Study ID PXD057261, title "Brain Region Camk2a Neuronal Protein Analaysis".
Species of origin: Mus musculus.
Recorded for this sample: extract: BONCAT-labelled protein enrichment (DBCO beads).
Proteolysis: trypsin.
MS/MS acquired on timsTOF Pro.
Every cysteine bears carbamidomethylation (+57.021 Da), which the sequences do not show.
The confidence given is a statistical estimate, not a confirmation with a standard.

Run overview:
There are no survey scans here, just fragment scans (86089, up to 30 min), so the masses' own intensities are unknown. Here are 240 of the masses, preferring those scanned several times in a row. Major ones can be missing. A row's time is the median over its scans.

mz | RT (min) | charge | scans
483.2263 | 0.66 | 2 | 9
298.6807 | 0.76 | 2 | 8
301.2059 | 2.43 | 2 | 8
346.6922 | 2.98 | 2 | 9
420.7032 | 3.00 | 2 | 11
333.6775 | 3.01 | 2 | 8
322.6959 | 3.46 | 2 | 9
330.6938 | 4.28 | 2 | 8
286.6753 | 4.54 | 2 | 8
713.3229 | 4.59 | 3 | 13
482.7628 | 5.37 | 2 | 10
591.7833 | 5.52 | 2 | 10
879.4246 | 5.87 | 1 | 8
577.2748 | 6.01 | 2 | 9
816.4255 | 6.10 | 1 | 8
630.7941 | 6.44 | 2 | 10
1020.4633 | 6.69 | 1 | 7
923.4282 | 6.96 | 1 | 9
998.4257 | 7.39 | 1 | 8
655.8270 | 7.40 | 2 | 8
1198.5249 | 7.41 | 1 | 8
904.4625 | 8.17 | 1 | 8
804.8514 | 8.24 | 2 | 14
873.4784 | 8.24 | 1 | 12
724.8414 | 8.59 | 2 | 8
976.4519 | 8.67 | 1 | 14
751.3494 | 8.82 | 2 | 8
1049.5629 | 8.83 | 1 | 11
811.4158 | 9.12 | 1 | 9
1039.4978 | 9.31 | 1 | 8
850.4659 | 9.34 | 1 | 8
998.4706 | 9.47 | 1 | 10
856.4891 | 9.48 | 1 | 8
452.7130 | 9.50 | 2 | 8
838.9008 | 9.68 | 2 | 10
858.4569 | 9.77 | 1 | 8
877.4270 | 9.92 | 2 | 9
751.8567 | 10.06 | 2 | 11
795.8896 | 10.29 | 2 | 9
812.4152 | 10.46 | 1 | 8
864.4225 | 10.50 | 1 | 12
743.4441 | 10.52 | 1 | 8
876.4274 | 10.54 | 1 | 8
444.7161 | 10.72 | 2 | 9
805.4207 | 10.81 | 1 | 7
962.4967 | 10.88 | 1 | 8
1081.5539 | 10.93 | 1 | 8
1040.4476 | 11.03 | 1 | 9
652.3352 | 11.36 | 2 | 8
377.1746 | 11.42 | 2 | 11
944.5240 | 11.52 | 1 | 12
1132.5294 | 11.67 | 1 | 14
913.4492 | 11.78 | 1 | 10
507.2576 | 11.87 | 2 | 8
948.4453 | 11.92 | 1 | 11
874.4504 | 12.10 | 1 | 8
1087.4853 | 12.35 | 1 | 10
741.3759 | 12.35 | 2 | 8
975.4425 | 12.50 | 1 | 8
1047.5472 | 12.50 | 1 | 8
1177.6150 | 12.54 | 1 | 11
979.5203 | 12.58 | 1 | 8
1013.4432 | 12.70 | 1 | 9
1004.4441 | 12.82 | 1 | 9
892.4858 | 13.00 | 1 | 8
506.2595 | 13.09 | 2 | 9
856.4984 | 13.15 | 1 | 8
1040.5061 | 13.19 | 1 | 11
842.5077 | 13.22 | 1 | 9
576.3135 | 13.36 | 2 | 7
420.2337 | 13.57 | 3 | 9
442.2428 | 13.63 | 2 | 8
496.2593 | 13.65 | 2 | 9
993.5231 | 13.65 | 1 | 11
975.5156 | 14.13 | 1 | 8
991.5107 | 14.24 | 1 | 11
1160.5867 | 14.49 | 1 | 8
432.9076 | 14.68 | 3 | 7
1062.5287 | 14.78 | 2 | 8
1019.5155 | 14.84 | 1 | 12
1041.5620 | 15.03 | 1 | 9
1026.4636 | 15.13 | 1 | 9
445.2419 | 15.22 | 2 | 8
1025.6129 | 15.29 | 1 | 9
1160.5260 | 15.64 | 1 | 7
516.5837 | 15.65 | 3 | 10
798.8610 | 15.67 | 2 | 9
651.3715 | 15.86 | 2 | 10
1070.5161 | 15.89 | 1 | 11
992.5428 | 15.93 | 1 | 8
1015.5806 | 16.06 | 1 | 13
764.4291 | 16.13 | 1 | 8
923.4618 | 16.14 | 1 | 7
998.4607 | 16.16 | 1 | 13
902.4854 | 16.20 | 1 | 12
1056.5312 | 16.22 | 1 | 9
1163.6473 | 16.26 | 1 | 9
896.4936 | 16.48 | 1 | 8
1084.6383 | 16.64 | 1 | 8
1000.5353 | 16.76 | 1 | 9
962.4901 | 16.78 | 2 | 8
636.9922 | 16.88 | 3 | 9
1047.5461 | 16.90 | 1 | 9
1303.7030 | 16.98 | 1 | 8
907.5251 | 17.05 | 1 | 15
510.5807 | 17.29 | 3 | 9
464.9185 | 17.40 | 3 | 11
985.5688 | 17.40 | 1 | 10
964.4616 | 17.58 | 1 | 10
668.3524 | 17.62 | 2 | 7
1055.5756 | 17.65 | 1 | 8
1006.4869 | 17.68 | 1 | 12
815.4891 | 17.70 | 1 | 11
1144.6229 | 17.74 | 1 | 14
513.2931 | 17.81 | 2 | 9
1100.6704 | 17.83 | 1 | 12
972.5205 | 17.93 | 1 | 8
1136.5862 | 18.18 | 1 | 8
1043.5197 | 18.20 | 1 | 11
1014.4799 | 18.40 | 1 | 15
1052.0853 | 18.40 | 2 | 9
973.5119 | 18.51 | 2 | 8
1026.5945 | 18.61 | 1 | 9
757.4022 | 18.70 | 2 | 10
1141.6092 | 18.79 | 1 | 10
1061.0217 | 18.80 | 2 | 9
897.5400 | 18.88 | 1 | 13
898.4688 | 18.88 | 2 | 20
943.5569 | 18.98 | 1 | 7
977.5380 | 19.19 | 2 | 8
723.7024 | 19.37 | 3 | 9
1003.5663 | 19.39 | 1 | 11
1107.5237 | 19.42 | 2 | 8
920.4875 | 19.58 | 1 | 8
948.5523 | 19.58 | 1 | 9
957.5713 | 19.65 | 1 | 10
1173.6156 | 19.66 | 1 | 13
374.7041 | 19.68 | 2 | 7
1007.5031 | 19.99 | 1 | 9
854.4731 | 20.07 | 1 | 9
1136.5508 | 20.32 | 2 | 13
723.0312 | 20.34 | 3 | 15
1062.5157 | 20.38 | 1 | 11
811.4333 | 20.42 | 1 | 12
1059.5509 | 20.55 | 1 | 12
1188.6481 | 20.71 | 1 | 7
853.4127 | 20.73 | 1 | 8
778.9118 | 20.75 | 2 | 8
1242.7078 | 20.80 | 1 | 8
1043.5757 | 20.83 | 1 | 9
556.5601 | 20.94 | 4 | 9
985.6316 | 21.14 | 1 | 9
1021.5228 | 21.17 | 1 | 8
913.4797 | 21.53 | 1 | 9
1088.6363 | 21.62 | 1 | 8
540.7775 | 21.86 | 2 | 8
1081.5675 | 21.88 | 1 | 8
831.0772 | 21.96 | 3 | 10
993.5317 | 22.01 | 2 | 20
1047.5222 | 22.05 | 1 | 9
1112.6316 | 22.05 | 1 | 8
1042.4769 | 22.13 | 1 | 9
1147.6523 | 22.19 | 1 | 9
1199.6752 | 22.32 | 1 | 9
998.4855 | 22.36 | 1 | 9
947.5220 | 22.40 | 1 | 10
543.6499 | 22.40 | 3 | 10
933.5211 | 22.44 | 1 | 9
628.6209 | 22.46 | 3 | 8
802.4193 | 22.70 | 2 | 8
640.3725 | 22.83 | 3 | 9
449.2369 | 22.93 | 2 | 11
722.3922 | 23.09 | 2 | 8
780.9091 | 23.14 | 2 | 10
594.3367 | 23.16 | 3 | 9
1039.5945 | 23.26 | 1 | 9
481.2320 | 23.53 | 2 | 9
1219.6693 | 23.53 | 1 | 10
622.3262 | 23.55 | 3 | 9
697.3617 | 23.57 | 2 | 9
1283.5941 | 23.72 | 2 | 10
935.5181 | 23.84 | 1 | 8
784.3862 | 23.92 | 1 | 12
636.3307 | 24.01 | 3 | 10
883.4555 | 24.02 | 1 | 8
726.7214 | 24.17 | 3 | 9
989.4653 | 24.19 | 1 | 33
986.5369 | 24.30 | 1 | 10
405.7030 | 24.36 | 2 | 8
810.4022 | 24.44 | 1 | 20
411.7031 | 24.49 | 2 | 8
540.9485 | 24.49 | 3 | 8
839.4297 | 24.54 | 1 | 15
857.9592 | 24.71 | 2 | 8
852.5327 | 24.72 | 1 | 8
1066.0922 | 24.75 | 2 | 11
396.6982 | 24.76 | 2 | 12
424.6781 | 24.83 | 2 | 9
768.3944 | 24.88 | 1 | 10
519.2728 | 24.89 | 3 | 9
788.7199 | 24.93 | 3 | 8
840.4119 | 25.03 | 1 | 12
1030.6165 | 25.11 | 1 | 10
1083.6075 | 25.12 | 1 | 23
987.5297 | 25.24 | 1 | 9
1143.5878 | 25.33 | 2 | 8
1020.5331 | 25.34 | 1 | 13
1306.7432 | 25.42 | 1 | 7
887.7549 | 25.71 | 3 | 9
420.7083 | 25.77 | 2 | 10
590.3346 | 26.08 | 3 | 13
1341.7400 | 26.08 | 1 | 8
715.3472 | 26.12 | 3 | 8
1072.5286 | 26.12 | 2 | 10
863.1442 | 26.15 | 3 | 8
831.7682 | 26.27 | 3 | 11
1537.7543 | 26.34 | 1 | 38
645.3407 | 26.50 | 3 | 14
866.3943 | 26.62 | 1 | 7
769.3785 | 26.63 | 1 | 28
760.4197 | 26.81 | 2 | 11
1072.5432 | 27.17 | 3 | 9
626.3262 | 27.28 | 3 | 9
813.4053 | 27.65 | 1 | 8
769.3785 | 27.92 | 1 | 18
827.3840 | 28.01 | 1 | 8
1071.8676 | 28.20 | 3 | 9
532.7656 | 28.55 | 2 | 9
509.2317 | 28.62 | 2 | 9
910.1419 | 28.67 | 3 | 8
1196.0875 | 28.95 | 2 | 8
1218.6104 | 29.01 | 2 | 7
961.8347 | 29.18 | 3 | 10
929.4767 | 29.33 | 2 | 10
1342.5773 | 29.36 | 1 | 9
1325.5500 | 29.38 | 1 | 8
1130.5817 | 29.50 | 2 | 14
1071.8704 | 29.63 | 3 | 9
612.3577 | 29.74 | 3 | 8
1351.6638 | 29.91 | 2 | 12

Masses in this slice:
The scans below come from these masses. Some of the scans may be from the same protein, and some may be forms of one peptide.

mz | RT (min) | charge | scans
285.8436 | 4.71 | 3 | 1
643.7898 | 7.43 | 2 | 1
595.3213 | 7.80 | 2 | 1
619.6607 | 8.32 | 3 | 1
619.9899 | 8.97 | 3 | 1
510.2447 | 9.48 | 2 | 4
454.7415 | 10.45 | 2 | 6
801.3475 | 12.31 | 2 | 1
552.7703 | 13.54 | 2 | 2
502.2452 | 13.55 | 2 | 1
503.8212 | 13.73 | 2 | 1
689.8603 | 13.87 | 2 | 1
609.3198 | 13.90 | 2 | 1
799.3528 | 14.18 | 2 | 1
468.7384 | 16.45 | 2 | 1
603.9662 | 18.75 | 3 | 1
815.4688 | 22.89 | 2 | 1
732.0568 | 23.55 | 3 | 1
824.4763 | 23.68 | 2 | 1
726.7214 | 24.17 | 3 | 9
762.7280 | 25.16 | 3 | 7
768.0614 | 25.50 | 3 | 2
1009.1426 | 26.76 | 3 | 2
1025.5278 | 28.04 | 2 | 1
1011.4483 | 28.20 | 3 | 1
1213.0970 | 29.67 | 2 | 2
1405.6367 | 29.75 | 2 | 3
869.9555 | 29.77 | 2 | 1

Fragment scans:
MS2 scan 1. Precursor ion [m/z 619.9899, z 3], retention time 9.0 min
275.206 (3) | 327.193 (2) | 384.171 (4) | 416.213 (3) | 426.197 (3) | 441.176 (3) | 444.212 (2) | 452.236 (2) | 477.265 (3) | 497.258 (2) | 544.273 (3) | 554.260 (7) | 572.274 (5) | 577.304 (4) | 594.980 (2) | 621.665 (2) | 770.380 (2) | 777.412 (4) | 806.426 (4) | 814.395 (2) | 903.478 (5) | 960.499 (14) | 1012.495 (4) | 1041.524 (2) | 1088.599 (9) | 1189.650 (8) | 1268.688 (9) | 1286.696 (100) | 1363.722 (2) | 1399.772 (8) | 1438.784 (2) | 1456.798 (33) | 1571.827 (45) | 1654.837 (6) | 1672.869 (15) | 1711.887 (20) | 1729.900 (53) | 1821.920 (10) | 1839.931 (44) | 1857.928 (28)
Possible sequences:
1. GAGTN[Deamidated]GLPTKGPTEVSDKK (90%)
Source protein: UPF0729 protein C18orf32 homolog (Q91WE4)
Annotation:
y2: 275.21
b6-H2O: 441.18
y8²⁺: 452.24
y4: 477.27
a7: 544.27
b7-H2O: 554.26
b7: 572.27
b13²⁺: 577.30
b9: 770.38
y15-H2O²⁺: 777.41
y7: 806.43
y8: 903.48
y9: 960.50
y10: 1088.60
y11: 1189.65
y12-H2O: 1268.69
y12: 1286.70
y13: 1399.77
y14-H2O: 1438.78
y14: 1456.80
y15: 1571.83
y16-H2O: 1654.84
y16: 1672.87
y17-H2O: 1711.89
y17: 1729.90

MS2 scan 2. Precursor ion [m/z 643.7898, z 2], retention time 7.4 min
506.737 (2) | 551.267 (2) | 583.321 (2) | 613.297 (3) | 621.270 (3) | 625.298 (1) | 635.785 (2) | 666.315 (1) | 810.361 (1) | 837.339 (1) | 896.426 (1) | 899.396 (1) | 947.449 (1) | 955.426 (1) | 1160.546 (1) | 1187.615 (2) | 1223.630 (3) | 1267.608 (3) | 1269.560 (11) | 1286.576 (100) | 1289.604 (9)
Possible sequences:
1. RYGEDSEQFR (60%)
2. none of these (40%)
Source protein: Renin receptor (Atp6ap2, Q9CYN9), if the peptide is right
Annotation:
b5: 621.27
y5: 666.32
b7: 837.34
p: 1286.58

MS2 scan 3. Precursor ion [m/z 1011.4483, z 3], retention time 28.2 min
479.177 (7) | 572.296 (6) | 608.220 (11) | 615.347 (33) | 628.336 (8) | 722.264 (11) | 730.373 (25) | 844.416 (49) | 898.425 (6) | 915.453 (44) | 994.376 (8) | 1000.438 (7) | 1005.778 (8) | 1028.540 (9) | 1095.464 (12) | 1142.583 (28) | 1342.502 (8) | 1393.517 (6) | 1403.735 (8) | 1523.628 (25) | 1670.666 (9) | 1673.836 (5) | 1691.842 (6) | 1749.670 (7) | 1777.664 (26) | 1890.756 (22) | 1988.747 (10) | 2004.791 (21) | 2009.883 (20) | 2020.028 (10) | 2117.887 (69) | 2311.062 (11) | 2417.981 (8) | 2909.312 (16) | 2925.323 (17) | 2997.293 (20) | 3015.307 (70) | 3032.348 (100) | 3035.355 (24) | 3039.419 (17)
Possible sequences:
1. SDFEENGSM[Dioxidation]DNVCLFLNLANDPTIER (35%)
2. none of these (65%)
Source protein: V-type proton ATPase subunit B, brain isoform (Atp6v1b2, P62814), if the peptide is right
Annotation:
b4: 479.18
b5: 608.22
y5: 615.35
y11²⁺: 628.34
b6: 722.26
y6: 730.37
y7: 844.42
y8-NH3: 898.43
y8: 915.45
p-NH3³⁺: 1005.78
y9: 1028.54
y10: 1142.58
a15: 1749.67
b15: 1777.66
b16: 1890.76
b17: 2004.79
b18: 2117.89
y20: 2311.06
b21: 2417.98

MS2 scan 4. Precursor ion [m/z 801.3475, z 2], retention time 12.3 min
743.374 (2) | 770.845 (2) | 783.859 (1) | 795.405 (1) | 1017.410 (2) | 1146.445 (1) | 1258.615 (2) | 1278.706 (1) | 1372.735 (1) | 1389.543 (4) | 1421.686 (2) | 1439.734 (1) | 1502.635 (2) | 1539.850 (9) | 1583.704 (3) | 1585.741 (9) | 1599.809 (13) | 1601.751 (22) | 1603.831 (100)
Possible sequences:
1. VLNEECDQNW[Trp->Kynurenin]YK (35%)
2. none of these (65%)
Source protein: Growth factor receptor-bound protein 2 (Grb2, Q60631), if the peptide is right
Annotation:
y7: 1017.41
y8: 1146.45
y10: 1389.54
y11: 1502.64

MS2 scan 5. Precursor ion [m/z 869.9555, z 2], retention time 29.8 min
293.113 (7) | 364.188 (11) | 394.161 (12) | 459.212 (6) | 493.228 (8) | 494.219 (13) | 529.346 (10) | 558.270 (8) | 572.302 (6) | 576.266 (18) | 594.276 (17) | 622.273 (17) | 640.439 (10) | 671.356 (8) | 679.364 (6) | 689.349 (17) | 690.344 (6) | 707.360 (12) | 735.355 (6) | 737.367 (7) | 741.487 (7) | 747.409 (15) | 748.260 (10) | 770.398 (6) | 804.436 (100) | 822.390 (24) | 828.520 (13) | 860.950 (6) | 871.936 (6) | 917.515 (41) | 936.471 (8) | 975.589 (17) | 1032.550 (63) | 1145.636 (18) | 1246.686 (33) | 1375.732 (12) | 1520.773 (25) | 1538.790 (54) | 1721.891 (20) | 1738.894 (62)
Possible sequences:
1. TVYETLDIGW[Dioxidation]QLLR (90%)
Source protein: V-type proton ATPase subunit B, brain isoform (Atp6v1b2, P62814)
Annotation:
int(YE): 293.11
b3: 364.19
int(YET): 394.16
int(ETLD): 459.21
b4: 493.23
y4: 529.35
b5-H2O: 576.27
b5: 594.28
y11-H2O²⁺: 679.36
b6-H2O: 689.35
b6: 707.36
y5: 747.41
y6: 804.44
b7: 822.39
p-H2O²⁺: 860.95
y7: 917.52
y8: 1032.55
y9: 1145.64
y10: 1246.69
y11: 1375.73
y12-H2O: 1520.77
y12: 1538.79
p: 1738.89

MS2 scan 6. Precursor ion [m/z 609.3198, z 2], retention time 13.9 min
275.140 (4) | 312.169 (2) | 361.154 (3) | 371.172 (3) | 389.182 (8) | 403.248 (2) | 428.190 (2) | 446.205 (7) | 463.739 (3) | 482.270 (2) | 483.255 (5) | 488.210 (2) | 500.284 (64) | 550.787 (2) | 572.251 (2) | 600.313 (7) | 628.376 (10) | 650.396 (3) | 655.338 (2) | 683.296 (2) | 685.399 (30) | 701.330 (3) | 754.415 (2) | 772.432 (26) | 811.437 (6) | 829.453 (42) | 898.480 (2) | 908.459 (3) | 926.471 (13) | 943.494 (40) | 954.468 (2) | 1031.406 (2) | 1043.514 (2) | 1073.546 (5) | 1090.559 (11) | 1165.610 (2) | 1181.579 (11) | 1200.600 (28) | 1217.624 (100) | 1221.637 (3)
Possible sequences:
1. [Formyl]-VFNGSGKPIDR (85%)
2. none of these (15%)
Source protein: V-type proton ATPase subunit B, brain isoform (Atp6v1b2, P62814)
Annotation:
b2: 275.14
b3-H2O: 371.17
b3: 389.18
b4-H2O: 428.19
b4: 446.21
y9-NH3²⁺: 463.74
y4-H2O: 482.27
y4-NH3: 483.26
y4: 500.28
b6-H2O: 572.25
p-H2O²⁺: 600.31
y5: 628.38
y6: 685.40
b7-NH3: 701.33
y7-H2O: 754.42
y7: 772.43
y8-H2O: 811.44
y8: 829.45
y9-NH3: 926.47
y9: 943.49
b10: 1043.51
y10-NH3: 1073.55
y10: 1090.56
p: 1217.62

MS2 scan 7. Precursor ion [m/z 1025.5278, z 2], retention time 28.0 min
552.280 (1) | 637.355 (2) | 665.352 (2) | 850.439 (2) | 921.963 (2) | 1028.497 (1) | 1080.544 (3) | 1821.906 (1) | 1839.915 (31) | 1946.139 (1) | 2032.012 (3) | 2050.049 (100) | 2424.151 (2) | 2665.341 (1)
Possible sequences:
1. PIPDLTGYITEGQIYVDR (90%)
Source protein: V-type proton ATPase subunit B, brain isoform (Atp6v1b2, P62814)
Annotation:
y4: 552.28
b6: 637.36
y5: 665.35
y7: 850.44
y9: 1080.54
y16-H2O: 1821.91
y16: 1839.92
p: 2050.05

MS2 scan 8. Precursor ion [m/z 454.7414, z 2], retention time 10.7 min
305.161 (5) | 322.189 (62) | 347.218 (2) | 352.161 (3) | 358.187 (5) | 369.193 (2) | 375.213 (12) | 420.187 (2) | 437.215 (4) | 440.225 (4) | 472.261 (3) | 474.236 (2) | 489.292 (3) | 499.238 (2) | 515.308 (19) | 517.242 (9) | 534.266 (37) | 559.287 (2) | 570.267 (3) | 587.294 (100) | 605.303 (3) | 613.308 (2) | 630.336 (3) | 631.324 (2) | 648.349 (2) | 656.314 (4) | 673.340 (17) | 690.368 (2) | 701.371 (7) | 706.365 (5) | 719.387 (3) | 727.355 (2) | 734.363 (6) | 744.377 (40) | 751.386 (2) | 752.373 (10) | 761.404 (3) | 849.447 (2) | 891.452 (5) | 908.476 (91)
Possible sequences:
1. FARPDFR (99%)
Source protein: PRA1 family protein 3 (Arl6ip5, Q8R5J9)
Annotation:
y2-NH3: 305.16
y2: 322.19
a3: 347.22
b3-NH3: 358.19
b3: 375.21
y3-NH3: 420.19
y3: 437.22
int(ARPD): 440.23
b4: 472.26
y4-NH3: 517.24
y4: 534.27
b5-NH3: 570.27
b5: 587.29
y5-NH3: 673.34
y5: 690.37
a6: 706.37
b6: 734.36
y6-NH3: 744.38
y6: 761.40
p: 908.48

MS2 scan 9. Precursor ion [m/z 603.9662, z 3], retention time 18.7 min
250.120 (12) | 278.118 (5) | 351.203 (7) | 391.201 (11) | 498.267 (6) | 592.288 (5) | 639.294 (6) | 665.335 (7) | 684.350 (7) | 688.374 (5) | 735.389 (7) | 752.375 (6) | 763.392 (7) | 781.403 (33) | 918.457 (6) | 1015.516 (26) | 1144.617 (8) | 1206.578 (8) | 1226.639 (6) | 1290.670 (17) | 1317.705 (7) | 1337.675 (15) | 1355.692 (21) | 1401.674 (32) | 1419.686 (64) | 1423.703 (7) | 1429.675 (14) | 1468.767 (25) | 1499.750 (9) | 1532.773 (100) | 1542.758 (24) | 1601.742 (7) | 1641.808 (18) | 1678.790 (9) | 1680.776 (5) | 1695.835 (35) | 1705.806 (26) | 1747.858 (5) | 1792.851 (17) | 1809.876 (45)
Possible sequences:
1. NYIEM[Oxidation]KPHPWFFGK (99%)
Source protein: Growth factor receptor-bound protein 2 (Grb2, Q60631)
Annotation:
a2: 250.12
y3: 351.20
b3: 391.20
y4: 498.27
y5: 684.35
y6: 781.40
y7: 918.46
y8: 1015.52
y10-CH4SO: 1226.64
y11-CH4SO: 1355.69
y11-H2O: 1401.67
y11: 1419.69
y12-CH4SO: 1468.77
y12: 1532.77
b12-CH4SO: 1542.76
y13: 1695.84
p: 1809.88

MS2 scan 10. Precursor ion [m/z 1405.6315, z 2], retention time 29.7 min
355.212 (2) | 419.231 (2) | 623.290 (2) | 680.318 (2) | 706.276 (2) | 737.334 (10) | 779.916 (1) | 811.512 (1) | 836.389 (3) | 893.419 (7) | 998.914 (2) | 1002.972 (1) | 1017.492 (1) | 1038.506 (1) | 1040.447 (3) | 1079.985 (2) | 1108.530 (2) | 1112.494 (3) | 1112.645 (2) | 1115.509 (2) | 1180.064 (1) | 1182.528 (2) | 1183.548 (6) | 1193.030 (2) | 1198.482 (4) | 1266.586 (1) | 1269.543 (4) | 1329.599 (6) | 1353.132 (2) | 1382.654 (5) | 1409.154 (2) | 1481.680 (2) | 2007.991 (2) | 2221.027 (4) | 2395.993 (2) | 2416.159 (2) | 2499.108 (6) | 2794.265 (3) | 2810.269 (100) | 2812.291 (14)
Possible sequences:
1. DVVDYSEENFAIVFAAM[Oxidation]GVNM[Oxidation]ETAR (90%)
Source protein: V-type proton ATPase subunit B, brain isoform (Atp6v1b2, P62814)
Annotation:
y5: 623.29
y6: 737.33
y7: 836.39
y8: 893.42
y9: 1040.45
y11: 1182.53
b10: 1198.48
b11: 1269.54
y12: 1329.60
b13: 1481.68
p: 2810.27

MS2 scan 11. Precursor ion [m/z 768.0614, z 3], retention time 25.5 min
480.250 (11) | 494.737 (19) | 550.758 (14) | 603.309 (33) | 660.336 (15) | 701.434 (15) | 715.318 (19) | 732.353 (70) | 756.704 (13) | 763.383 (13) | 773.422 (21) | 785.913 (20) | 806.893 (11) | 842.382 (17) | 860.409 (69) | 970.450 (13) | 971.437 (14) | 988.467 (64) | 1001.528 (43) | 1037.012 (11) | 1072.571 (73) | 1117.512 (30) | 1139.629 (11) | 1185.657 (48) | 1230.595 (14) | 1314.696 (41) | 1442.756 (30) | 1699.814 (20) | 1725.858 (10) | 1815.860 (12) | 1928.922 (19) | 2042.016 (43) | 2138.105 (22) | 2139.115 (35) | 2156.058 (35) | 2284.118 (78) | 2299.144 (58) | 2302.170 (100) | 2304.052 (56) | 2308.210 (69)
Possible sequences:
1. KTPM[Dioxidation]GIILDALEQQEDNINK (85%)
2. none of these (15%)
Source protein: PRA1 family protein 3 (Arl6ip5, Q8R5J9)
Annotation:
y8²⁺: 494.74
y5: 603.31
b6: 660.34
y6-NH3: 715.32
y6: 732.35
b7: 773.42
b14²⁺: 785.91
y7: 860.41
y8-H2O: 970.45
y8-NH3: 971.44
y8: 988.47
b9: 1001.53
y18²⁺: 1037.01
b10: 1072.57
y9: 1117.51
b11: 1185.66
y10: 1230.60
b12: 1314.70
b13: 1442.76
b17: 1928.92
b18: 2042.02
b19: 2156.06
p: 2302.17

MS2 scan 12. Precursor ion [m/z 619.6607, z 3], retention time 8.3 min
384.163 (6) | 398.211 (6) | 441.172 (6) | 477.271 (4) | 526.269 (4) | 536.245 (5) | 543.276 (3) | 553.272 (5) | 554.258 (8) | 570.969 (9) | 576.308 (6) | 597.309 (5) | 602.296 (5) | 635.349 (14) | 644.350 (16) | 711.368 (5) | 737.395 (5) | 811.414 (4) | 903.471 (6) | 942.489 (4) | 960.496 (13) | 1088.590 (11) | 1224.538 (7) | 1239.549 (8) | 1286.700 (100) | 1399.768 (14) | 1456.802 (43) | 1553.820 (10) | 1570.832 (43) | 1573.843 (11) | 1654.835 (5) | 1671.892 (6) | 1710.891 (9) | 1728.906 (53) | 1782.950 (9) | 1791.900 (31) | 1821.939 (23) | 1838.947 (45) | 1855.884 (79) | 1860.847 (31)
Compared with scan 1, this peptide measures about 0.99 Da lighter. Recurring here: that scan's y4, y8, y9, y10, y12, y13 and y14. Moved by the same mass: scan 1's y15 to 1570.83, y16 to 1671.89, y17 to 1728.91.
Possible sequences:
1. GAGTNGLPTKGPTEVSDKK (99%)
Source protein: UPF0729 protein C18orf32 homolog (Q91WE4)
Annotation:
b6-NH3: 441.17
y4: 477.27
b7-H2O: 553.27
b7-NH3: 554.26
y12-NH3²⁺: 635.35
y8: 903.47
y9-H2O: 942.49
y9: 960.50
y10: 1088.59
y12: 1286.70
y13: 1399.77
y14: 1456.80
y15-NH3: 1553.82
y15: 1570.83
y16-NH3: 1654.84
y16: 1671.89
b18: 1710.89
y17: 1728.91
y18-NH3: 1782.95

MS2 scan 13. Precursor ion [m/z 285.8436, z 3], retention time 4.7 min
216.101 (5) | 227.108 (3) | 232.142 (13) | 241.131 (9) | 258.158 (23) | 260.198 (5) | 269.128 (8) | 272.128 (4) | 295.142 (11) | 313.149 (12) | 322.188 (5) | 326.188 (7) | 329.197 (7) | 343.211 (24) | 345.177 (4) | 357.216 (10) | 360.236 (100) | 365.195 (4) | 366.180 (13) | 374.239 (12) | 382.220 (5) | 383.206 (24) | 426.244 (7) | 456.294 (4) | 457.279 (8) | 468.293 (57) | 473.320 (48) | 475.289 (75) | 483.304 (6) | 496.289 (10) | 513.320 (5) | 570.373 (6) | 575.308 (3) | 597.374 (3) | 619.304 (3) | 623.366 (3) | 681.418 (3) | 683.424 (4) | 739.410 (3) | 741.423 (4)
Possible sequences:
1. REPLKGR (98%)
Source protein: Lamina-associated polypeptide 2, isoforms beta/delta/epsilon/gamma (Tmpo, Q61029)
Annotation:
y2: 232.14
a2: 258.16
b2-NH3: 269.13
y3-NH3: 343.21
y3: 360.24
b3-H2O: 365.20
b3-NH3: 366.18
b3: 383.21
y4-NH3: 456.29
a4: 468.29
y4: 473.32
b4: 496.29
y5: 570.37

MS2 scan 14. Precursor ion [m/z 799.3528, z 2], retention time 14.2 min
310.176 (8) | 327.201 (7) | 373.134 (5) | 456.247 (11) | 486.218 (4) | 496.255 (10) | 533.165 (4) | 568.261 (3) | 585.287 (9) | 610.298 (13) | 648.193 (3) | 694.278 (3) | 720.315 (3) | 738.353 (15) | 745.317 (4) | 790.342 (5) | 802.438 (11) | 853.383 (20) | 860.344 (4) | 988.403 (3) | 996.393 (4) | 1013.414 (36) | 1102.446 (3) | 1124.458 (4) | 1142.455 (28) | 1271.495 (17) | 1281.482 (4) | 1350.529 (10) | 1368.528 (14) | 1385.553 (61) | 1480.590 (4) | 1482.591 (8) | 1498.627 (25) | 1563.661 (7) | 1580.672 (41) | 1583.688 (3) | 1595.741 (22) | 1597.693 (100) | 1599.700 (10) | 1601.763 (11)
Possible sequences:
1. VLNEECDQNWYK (99%)
Source protein: Growth factor receptor-bound protein 2 (Grb2, Q60631)
Annotation:
y2: 310.18
b3: 327.20
int(NEE): 373.13
b4: 456.25
int(LNEE): 486.22
y3: 496.26
int(NEEC): 533.17
b5-NH3: 568.26
b5: 585.29
y4: 610.30
y5: 738.35
b6: 745.32
p-H2O²⁺: 790.34
y6: 853.38
b7: 860.34
b8: 988.40
y7-NH3: 996.39
y7: 1013.41
b9: 1102.45
y8: 1142.46
y9: 1271.50
y10: 1385.55
y11: 1498.63
p: 1597.69

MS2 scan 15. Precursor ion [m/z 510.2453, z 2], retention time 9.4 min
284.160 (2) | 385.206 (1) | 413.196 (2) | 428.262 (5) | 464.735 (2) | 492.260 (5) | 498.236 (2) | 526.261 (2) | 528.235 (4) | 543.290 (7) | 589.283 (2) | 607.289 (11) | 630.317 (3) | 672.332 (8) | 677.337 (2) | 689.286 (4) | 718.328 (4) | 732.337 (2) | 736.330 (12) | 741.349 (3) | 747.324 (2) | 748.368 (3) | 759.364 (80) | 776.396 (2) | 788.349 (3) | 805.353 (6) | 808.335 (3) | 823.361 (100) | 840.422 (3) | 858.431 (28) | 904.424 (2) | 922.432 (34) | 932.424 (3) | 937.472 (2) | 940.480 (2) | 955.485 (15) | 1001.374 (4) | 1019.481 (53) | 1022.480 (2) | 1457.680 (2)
Possible sequences:
1. PVSEDM[Oxidation]LGR (99%)
Source protein: V-type proton ATPase subunit B, brain isoform (Atp6v1b2, P62814) (or a close relative)
Annotation:
b3: 284.16
y4-CH4SO: 428.26
y4: 492.26
b5: 528.24
y5-CH4SO: 543.29
y5-H2O: 589.28
y5: 607.29
y6-CH4SO: 672.33
y6-H2O: 718.33
y6: 736.33
y7-CH4SO: 759.36
b7: 788.35
y7-H2O: 805.35
y7: 823.36
y8-CH4SO: 858.43
y8-H2O: 904.42
y8: 922.43
p: 1019.48

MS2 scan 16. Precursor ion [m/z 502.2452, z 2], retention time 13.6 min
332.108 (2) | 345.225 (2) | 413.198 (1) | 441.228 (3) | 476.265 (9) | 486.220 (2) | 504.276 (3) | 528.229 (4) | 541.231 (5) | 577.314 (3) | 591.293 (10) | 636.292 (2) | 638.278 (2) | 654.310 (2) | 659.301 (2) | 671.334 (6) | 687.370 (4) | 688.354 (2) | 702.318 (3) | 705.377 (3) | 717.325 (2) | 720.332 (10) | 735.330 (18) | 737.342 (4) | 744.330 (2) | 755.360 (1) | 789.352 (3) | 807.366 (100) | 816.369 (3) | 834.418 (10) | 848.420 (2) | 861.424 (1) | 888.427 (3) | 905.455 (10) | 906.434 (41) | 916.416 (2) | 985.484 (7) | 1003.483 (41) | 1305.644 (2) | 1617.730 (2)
Compared with scan 15, the neutral mass is about 16.00 Da lighter. Shared peaks include that scan's b5. Shifted by that mass: scan 15's y4 to 476.27, y5 to 591.29, y6 to 720.33, y7 to 807.37, y8 to 906.43.
Possible sequences:
1. PVSEDMLGR (99%)
Source protein: V-type proton ATPase subunit B, brain isoform (Atp6v1b2, P62814) (or a close relative)
Annotation:
int(SED): 332.11
y3: 345.23
b4: 413.20
y4: 476.27
b5: 528.23
y5: 591.29
y6-H2O: 702.32
y6: 720.33
y7-H2O: 789.35
y7: 807.37
y8-H2O: 888.43
y8: 906.43
p: 1003.48

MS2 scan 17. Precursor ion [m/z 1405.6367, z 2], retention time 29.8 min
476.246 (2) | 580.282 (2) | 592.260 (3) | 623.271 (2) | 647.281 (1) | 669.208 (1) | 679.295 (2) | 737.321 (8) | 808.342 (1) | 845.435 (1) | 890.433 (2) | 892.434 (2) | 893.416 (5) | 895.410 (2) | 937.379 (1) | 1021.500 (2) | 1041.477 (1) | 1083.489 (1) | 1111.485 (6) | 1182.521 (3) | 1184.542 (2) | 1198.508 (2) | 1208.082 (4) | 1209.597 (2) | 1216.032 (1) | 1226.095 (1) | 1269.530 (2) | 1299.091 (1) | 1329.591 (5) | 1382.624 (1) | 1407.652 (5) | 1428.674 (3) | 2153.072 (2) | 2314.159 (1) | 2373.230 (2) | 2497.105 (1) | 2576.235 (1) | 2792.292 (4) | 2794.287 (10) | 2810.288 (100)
The same precursor as scan 10 and at about the same time. Shared peaks include scan 10's b10, b11, y6, y8, y11 and y12.
Possible sequences:
1. DVVDYSEENFAIVFAAM[Oxidation]GVNM[Oxidation]ETAR (99%)
Source protein: V-type proton ATPase subunit B, brain isoform (Atp6v1b2, P62814)
Annotation:
y4: 476.25
b5: 592.26
y5: 623.27
b6: 679.30
y6: 737.32
b7: 808.34
y8: 893.42
b8: 937.38
y10: 1111.49
y11: 1182.52
b10: 1198.51
b11: 1269.53
y12: 1329.59
b12: 1382.62
y13: 1428.67
y22: 2497.11

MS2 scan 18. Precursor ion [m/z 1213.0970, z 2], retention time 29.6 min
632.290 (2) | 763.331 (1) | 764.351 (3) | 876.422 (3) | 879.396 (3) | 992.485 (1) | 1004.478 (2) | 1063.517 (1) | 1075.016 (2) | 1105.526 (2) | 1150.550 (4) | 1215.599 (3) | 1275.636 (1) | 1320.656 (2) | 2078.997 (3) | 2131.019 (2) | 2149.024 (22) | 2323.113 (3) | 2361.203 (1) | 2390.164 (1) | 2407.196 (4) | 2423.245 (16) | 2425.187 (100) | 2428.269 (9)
Possible sequences:
1. IYPEEMIQTGISAIDGM[Oxidation]NSIAR (90%)
Source protein: V-type proton ATPase subunit B, brain isoform (Atp6v1b2, P62814)
Annotation:
b5: 632.29
b6: 763.33
b7: 876.42
y8: 879.40
y9: 992.49
b8: 1004.48
y10: 1063.52
y20²⁺: 1075.02
b9: 1105.53
y11: 1150.55
b11: 1275.64
y13: 1320.66
y20-H2O: 2131.02
y20: 2149.02

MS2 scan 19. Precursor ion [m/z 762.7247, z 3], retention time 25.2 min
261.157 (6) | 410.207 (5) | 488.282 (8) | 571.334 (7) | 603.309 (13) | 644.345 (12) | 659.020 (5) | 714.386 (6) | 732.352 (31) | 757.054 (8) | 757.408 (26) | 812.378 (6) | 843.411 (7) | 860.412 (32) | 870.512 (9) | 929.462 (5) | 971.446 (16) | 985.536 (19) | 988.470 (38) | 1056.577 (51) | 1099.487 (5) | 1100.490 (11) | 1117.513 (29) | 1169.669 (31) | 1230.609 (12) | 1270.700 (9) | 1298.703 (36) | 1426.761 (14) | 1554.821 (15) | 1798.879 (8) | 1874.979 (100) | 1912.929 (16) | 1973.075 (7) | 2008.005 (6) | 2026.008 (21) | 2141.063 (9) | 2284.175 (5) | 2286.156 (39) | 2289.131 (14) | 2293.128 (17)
Relative to scan 11, this peptide measures about 16.01 Da lighter. Recurring here: scan 11's y5, y6, y7, y8, y9 and y10. Moved by the same mass: that scan's b9 to 985.54, b10 to 1056.58, b11 to 1169.67, b12 to 1298.70, b13 to 1426.76.
Possible sequences:
1. KTPM[Oxidation]GIILDALEQQEDNINK (99%)
Source protein: PRA1 family protein 3 (Arl6ip5, Q8R5J9)
Annotation:
y2: 261.16
y4: 488.28
y5: 603.31
b6: 644.35
y6: 732.35
p-NH3³⁺: 757.05
y7: 860.41
b8: 870.51
y8-NH3: 971.45
b9: 985.54
y8: 988.47
b10: 1056.58
y9-NH3: 1100.49
y9: 1117.51
b11: 1169.67
y10: 1230.61
a12: 1270.70
b12: 1298.70
b13: 1426.76
b14: 1554.82
b16: 1798.88
b17: 1912.93
b18-H2O: 2008.01
b18: 2026.01
y19-NH3: 2141.06
p: 2286.16

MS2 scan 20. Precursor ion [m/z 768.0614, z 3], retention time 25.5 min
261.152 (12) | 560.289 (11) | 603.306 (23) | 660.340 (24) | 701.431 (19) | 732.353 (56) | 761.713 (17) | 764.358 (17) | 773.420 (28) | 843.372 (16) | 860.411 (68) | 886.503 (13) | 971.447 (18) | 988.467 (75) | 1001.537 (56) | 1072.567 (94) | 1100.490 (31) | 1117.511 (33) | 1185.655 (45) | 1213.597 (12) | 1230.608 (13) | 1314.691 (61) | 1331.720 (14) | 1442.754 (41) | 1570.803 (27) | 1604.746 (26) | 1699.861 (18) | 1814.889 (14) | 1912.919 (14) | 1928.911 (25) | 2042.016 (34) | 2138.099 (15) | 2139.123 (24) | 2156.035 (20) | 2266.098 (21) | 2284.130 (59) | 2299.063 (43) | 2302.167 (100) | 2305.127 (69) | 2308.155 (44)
Same precursor as scan 11 and at about the same time. The peaks in common include that scan's b18, b19, y5, y6, y7, y8, y9 and y10.
Possible sequences:
1. KTPM[Dioxidation]GIILDALEQQEDNINK (85%)
2. none of these (15%)
Source protein: PRA1 family protein 3 (Arl6ip5, Q8R5J9)
Annotation:
y2: 261.15
y5: 603.31
b6: 660.34
y6: 732.35
b7: 773.42
y7-NH3: 843.37
y7: 860.41
b8: 886.50
y8-NH3: 971.45
y8: 988.47
b9: 1001.54
b10: 1072.57
y9-NH3: 1100.49
y9: 1117.51
b11: 1185.66
y10: 1230.61
b12: 1314.69
b13: 1442.75
b14: 1570.80
b15: 1699.86
b16: 1814.89
b17: 1928.91
b18: 2042.02
b19: 2156.04
p: 2302.17

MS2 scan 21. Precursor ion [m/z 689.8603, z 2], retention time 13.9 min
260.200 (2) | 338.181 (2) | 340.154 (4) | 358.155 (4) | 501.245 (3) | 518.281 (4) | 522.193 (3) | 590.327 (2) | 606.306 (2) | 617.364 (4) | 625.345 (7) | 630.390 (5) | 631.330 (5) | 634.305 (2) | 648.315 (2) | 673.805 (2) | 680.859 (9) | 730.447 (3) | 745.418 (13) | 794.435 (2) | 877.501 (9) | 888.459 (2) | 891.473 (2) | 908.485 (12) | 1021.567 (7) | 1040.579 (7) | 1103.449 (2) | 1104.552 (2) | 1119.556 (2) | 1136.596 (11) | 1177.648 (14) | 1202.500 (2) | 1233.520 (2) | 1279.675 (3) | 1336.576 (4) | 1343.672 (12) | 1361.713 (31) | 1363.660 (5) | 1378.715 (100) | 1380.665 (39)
Possible sequences:
1. ELDLYDNQIKK (99%)
Source protein: Protein phosphatase 1 regulatory subunit 7 (Ppp1r7, Q3UM45)
Annotation:
b3-H2O: 340.15
b3: 358.16
y10²⁺: 625.35
y5: 630.39
b5: 634.31
p-H2O²⁺: 680.86
y6: 745.42
y7-NH3: 891.47
y7: 908.49
y8: 1021.57
y9-NH3: 1119.56
y9: 1136.60
p: 1378.72

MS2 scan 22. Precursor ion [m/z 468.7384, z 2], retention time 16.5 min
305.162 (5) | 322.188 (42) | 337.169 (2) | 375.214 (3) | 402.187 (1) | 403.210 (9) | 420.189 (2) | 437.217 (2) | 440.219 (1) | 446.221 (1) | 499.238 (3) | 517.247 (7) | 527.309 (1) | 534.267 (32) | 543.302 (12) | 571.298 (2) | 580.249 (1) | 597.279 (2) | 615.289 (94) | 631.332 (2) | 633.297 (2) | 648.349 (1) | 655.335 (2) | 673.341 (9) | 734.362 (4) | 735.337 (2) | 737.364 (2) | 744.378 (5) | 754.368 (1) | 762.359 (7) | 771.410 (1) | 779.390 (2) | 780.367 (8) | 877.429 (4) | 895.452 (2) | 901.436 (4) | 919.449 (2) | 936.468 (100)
Compared with scan 8, the neutral mass is about 27.99 Da heavier. Shared peaks include that scan's y2, y3 and y4. Shifted by that mass: that scan's b3 to 403.21, b5 to 615.29, b6 to 762.36.
Possible sequences:
1. [Formyl]-FARPDFR (85%)
2. none of these (15%)
Source protein: PRA1 family protein 3 (Arl6ip5, Q8R5J9)
Annotation:
y2-NH3: 305.16
y2: 322.19
a3: 375.21
b3: 403.21
y3-NH3: 420.19
y3: 437.22
y4-NH3: 517.25
y4: 534.27
b5-H2O: 597.28
b5: 615.29
y5-NH3: 673.34
a6: 734.36
y6-NH3: 744.38
b6: 762.36
p: 936.47

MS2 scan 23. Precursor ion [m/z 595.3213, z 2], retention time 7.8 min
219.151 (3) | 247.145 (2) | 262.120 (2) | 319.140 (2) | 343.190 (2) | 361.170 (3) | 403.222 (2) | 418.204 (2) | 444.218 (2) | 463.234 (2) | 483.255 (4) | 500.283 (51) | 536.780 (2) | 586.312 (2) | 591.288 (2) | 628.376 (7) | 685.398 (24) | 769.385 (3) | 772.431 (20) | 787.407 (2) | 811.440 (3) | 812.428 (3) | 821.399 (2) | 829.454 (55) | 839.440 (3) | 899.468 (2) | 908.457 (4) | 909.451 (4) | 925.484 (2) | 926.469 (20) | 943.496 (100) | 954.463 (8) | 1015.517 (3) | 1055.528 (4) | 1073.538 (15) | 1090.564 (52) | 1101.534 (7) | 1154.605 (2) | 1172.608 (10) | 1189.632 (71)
Relative to scan 6, this peptide measures about 28.00 Da lighter. Recurring here: that scan's y4, y5, y6, y7, y8, y9 and y10. Shifted by that mass: that scan's b2 to 247.15, b4 to 418.20, b10 to 1015.52.
Possible sequences:
1. VFNGSGKPIDR (99%)
Source protein: V-type proton ATPase subunit B, brain isoform (Atp6v1b2, P62814)
Annotation:
a2: 219.15
b2: 247.15
int(FN): 262.12
int(FNG): 319.14
b4: 418.20
y4-NH3: 483.26
y4: 500.28
y10-H2O²⁺: 536.78
p-H2O²⁺: 586.31
y5: 628.38
y6: 685.40
y7: 772.43
b8: 787.41
y8-H2O: 811.44
y8-NH3: 812.43
y8: 829.45
y9-H2O: 925.48
y9-NH3: 926.47
y9: 943.50
b10: 1015.52
y10-NH3: 1073.54
y10: 1090.56
p: 1189.63

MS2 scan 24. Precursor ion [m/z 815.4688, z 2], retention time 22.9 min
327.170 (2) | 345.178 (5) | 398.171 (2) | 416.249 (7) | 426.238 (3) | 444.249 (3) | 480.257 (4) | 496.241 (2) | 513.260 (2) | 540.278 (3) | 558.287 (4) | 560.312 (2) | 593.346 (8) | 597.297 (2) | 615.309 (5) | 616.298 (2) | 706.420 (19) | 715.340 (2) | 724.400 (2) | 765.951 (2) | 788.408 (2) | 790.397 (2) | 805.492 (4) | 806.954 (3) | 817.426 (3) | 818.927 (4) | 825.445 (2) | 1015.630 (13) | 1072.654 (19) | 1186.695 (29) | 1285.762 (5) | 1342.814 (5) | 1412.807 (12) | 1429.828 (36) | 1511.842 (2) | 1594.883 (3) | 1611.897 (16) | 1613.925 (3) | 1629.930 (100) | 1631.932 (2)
Possible sequences:
1. TVSGVNGPLVILD[Dehydrated]HVK (85%)
2. none of these (15%)
Source protein: V-type proton ATPase subunit B, brain isoform (Atp6v1b2, P62814)
Annotation:
b4-H2O: 327.17
b4: 345.18
a5: 416.25
b5-H2O: 426.24
b5: 444.25
y4: 480.26
b6-H2O: 540.28
b6: 558.29
y5: 593.35
b7-H2O: 597.30
b7: 615.31
y6: 706.42
y7: 805.49
p-NH3²⁺: 806.95
b9: 825.45
y9: 1015.63
y10: 1072.65
y11: 1186.70
y12: 1285.76
y14-NH3: 1412.81
y14: 1429.83
y15-NH3: 1511.84
p: 1629.93

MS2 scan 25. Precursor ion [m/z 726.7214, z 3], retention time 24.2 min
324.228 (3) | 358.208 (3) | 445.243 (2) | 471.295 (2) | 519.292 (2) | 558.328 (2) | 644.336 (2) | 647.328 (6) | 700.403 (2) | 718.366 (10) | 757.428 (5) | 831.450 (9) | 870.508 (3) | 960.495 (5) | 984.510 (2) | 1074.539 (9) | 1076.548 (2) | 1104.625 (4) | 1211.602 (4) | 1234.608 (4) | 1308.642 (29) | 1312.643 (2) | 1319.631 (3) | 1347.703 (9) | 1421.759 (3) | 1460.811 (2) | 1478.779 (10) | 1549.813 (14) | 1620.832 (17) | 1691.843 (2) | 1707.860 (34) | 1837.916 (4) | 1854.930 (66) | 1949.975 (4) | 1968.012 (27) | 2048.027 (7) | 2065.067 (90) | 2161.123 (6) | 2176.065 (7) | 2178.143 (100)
Possible sequences:
1. IPIFSAAGLPHNEIAAQICR (99%)
Source protein: V-type proton ATPase subunit B, brain isoform (Atp6v1b2, P62814) (or a close relative)
Annotation:
b3: 324.23
int(PIFS): 445.24
b4: 471.30
b5: 558.33
y5: 647.33
b7: 700.40
y6: 718.37
b8: 757.43
y7: 831.45
b9: 870.51
y8: 960.50
y18²⁺: 984.51
y9: 1074.54
b11: 1104.63
y10: 1211.60
y11: 1308.64
b13: 1347.70
b14: 1460.81
y14: 1549.81
y15: 1620.83
y16: 1707.86
y17-NH3: 1837.92
y17: 1854.93
y18-H2O: 1949.98
y18: 1968.01
y19-NH3: 2048.03
y19: 2065.07
p: 2178.14

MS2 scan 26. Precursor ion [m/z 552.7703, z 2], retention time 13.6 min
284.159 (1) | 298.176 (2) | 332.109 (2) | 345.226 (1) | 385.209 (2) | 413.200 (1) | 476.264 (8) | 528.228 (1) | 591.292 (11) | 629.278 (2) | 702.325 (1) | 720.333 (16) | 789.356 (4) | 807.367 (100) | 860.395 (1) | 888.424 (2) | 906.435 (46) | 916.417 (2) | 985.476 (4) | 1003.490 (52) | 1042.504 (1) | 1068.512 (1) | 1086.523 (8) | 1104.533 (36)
Compared with scan 16, this peptide measures about 101.05 Da heavier. Recurring here: scan 16's y3, y4, y5, y6, y7 and y8. Shifted by that mass: that scan's b5 to 629.28 (b6 here).
Possible sequences:
1. TPVSEDMLGR (99%)
Source protein: V-type proton ATPase subunit B, brain isoform (Atp6v1b2, P62814) (or a close relative)
Annotation:
int(PVS): 284.16
b3: 298.18
int(SED): 332.11
y3: 345.23
b4: 385.21
int(PVSE): 413.20
y4: 476.26
int(PVSED): 528.23
y5: 591.29
b6: 629.28
y6-H2O: 702.33
y6: 720.33
y7-H2O: 789.36
y7: 807.37
y8-H2O: 888.42
y8: 906.44
y9-H2O: 985.48
y9: 1003.49
p: 1104.53

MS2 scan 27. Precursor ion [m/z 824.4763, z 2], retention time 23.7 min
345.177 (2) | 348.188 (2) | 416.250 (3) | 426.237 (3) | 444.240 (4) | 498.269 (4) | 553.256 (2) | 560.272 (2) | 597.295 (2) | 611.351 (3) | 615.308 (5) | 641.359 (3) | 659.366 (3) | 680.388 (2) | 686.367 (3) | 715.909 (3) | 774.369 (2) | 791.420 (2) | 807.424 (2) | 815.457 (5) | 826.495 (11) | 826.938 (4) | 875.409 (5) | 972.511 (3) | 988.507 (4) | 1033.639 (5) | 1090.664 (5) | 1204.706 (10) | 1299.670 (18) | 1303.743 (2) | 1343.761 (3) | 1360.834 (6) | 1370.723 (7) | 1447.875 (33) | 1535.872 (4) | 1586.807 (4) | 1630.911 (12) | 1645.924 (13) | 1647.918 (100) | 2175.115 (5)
Compared with scan 24, the neutral mass is about 18.02 Da heavier. The peaks in common include that scan's b4, b5 and b7. Shifted by that mass: that scan's y4 to 498.27, y5 to 611.35, y9 to 1033.64, y10 to 1090.66, y11 to 1204.71.
Possible sequences:
1. TVSGVNGPLVILDHVK (90%)
Source protein: V-type proton ATPase subunit B, brain isoform (Atp6v1b2, P62814)
Annotation:
b4: 345.18
a5: 416.25
b5-H2O: 426.24
b5: 444.24
y4: 498.27
b7-H2O: 597.30
y5: 611.35
b7: 615.31
y14-NH3²⁺: 715.91
y9: 1033.64
y10: 1090.66
y11: 1204.71
y13-NH3: 1343.76

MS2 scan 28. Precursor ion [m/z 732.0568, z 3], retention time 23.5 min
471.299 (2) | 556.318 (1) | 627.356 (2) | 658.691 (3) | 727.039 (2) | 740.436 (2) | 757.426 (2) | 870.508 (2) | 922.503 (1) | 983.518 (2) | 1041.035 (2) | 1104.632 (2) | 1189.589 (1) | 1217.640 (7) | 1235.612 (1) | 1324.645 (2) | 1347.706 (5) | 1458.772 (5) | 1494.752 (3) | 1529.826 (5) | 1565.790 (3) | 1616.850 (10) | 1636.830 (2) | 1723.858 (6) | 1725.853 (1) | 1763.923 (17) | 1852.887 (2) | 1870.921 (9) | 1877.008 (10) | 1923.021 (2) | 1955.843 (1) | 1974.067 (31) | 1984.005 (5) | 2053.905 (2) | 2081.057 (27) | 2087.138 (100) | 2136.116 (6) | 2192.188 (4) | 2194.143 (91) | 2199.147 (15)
Possible sequences: unassigned

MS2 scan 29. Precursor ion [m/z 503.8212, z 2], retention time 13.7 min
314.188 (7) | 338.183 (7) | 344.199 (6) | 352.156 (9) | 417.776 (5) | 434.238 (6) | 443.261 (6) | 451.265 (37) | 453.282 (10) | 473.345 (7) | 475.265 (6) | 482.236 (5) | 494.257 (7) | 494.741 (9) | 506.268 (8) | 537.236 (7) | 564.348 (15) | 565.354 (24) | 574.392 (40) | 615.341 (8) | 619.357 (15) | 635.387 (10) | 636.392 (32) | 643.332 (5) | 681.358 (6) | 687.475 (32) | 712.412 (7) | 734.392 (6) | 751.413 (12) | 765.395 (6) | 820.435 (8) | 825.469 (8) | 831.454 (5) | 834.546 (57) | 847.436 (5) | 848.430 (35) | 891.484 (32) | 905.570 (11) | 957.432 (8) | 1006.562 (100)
Possible sequences:
1. TAFLTVVKK (99%)
Source protein: Calmodulin-regulated spectrin-associated protein 2 (Camsap2, Q8C1B1)
Annotation:
y7²⁺: 417.78
y4: 473.35
y5: 574.39
y6: 687.48
y7: 834.55

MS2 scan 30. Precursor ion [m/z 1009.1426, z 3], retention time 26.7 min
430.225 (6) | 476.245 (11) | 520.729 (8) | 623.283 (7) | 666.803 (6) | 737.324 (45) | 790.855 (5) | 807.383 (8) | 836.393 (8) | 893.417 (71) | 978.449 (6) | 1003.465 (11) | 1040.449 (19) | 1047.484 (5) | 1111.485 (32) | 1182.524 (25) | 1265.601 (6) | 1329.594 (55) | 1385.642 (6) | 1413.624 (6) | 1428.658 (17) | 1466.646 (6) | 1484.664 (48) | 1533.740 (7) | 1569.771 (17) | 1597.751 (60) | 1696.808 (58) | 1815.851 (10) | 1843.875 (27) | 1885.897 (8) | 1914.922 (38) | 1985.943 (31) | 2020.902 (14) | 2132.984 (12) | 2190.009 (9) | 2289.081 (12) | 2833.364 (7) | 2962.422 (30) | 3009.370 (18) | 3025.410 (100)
Against scan 17, the neutral mass is about 215.15 Da heavier. The peaks in common include that scan's y4, y5, y6, y8, y10, y11, y12 and y13. Shifted by that mass: that scan's b10 to 1413.62 (b12 here), b11 to 1484.66 (b13 here), b12 to 1597.75 (b14 here).
Possible sequences:
1. SKDVVDYSEENFAIVFAAM[Oxidation]GVNM[Oxidation]ETAR (99%)
Source protein: V-type proton ATPase subunit B, brain isoform (Atp6v1b2, P62814)
Annotation:
b4: 430.23
y4: 476.25
y9²⁺: 520.73
y5: 623.28
y6: 737.32
b14-NH3²⁺: 790.86
b7: 807.38
y7: 836.39
y8: 893.42
p-NH3³⁺: 1003.47
y9: 1040.45
y10-CH4SO: 1047.48
y10: 1111.49
y11: 1182.52
y12-CH4SO: 1265.60
y12: 1329.59
b12: 1413.62
y13: 1428.66
b13-H2O: 1466.65
b13: 1484.66
b14: 1597.75
b15: 1696.81
b16: 1843.88
b17: 1914.92
b18: 1985.94
b19: 2132.98
b20: 2190.01
b21: 2289.08
p: 3025.41

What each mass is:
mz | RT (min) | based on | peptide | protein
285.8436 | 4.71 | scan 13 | REPLKGR | Tmpo
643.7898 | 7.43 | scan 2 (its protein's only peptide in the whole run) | RYGEDSEQFR (uncertain) | Atp6ap2, if the peptide is right (rests on one peptide)
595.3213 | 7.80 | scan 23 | VFNGSGKPIDR | Atp6v1b2
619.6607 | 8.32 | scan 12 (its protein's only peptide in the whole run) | GAGTNGLPTKGPTEVSDKK | UPF0729 protein C18orf32 homolog (Q91WE4) (rests on one peptide)
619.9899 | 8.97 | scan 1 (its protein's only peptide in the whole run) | GAGTN[Deamidated]GLPTKGPTEVSDKK | UPF0729 protein C18orf32 homolog (Q91WE4) (rests on one peptide)
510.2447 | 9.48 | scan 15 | PVSEDM[Oxidation]LGR | Atp6v1b2 (or a close relative)
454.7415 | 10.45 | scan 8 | FARPDFR | Arl6ip5
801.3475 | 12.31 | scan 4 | VLNEECDQNW[Trp->Kynurenin]YK (only a guess) | Grb2, if the peptide is right
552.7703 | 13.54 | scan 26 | TPVSEDMLGR | Atp6v1b2 (or a close relative)
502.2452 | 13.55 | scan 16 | PVSEDMLGR | Atp6v1b2 (or a close relative)
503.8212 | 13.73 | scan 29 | TAFLTVVKK | Camsap2
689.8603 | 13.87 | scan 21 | ELDLYDNQIKK | Ppp1r7
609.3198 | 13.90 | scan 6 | [Formyl]-VFNGSGKPIDR | Atp6v1b2
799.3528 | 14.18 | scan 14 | VLNEECDQNWYK | Grb2
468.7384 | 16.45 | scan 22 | [Formyl]-FARPDFR | Arl6ip5
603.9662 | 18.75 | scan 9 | NYIEM[Oxidation]KPHPWFFGK | Grb2
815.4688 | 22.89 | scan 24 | TVSGVNGPLVILD[Dehydrated]HVK | Atp6v1b2
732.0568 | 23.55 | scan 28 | unknown | -
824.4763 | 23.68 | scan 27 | TVSGVNGPLVILDHVK | Atp6v1b2
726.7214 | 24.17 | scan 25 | IPIFSAAGLPHNEIAAQICR | Atp6v1b2 (or a close relative)
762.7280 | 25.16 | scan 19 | KTPM[Oxidation]GIILDALEQQEDNINK | Arl6ip5
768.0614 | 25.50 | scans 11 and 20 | KTPM[Dioxidation]GIILDALEQQEDNINK | Arl6ip5
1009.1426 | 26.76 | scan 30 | SKDVVDYSEENFAIVFAAM[Oxidation]GVNM[Oxidation]ETAR | Atp6v1b2
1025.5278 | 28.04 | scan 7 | PIPDLTGYITEGQIYVDR | Atp6v1b2
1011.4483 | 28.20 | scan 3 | SDFEENGSM[Dioxidation]DNVCLFLNLANDPTIER (only a guess) | Atp6v1b2, if the peptide is right
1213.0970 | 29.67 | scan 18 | IYPEEMIQTGISAIDGM[Oxidation]NSIAR | Atp6v1b2
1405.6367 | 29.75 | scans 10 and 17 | DVVDYSEENFAIVFAAM[Oxidation]GVNM[Oxidation]ETAR | Atp6v1b2
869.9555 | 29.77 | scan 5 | TVYETLDIGW[Dioxidation]QLLR | Atp6v1b2

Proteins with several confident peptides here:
- Scans 5, 6, 7, 10, 15, 16, 17, 18, 23, 24, 25, 26, 27 and 30: 10 peptides of V-type proton ATPase subunit B, brain isoform (Atp6v1b2, P62814). These scans cover residues 49-64, 121-141, 164-185, 189-208, 216-242, 364-381 and 472-485 of its 511 residues. 3 of the peptides could also come from a close relative. Scan 3 may belong here too.
- Scans 8, 11, 19, 20 and 22: 2 peptides of PRA1 family protein 3 (Arl6ip5, Q8R5J9). These scans cover residues 21-27 and 159-178 of its 188 residues.
- Scans 9 and 14: 2 peptides of Growth factor receptor-bound protein 2 (Grb2, Q60631). These scans cover residues 27-38 and 51-64 of its 217 residues. Scan 4 may belong here too.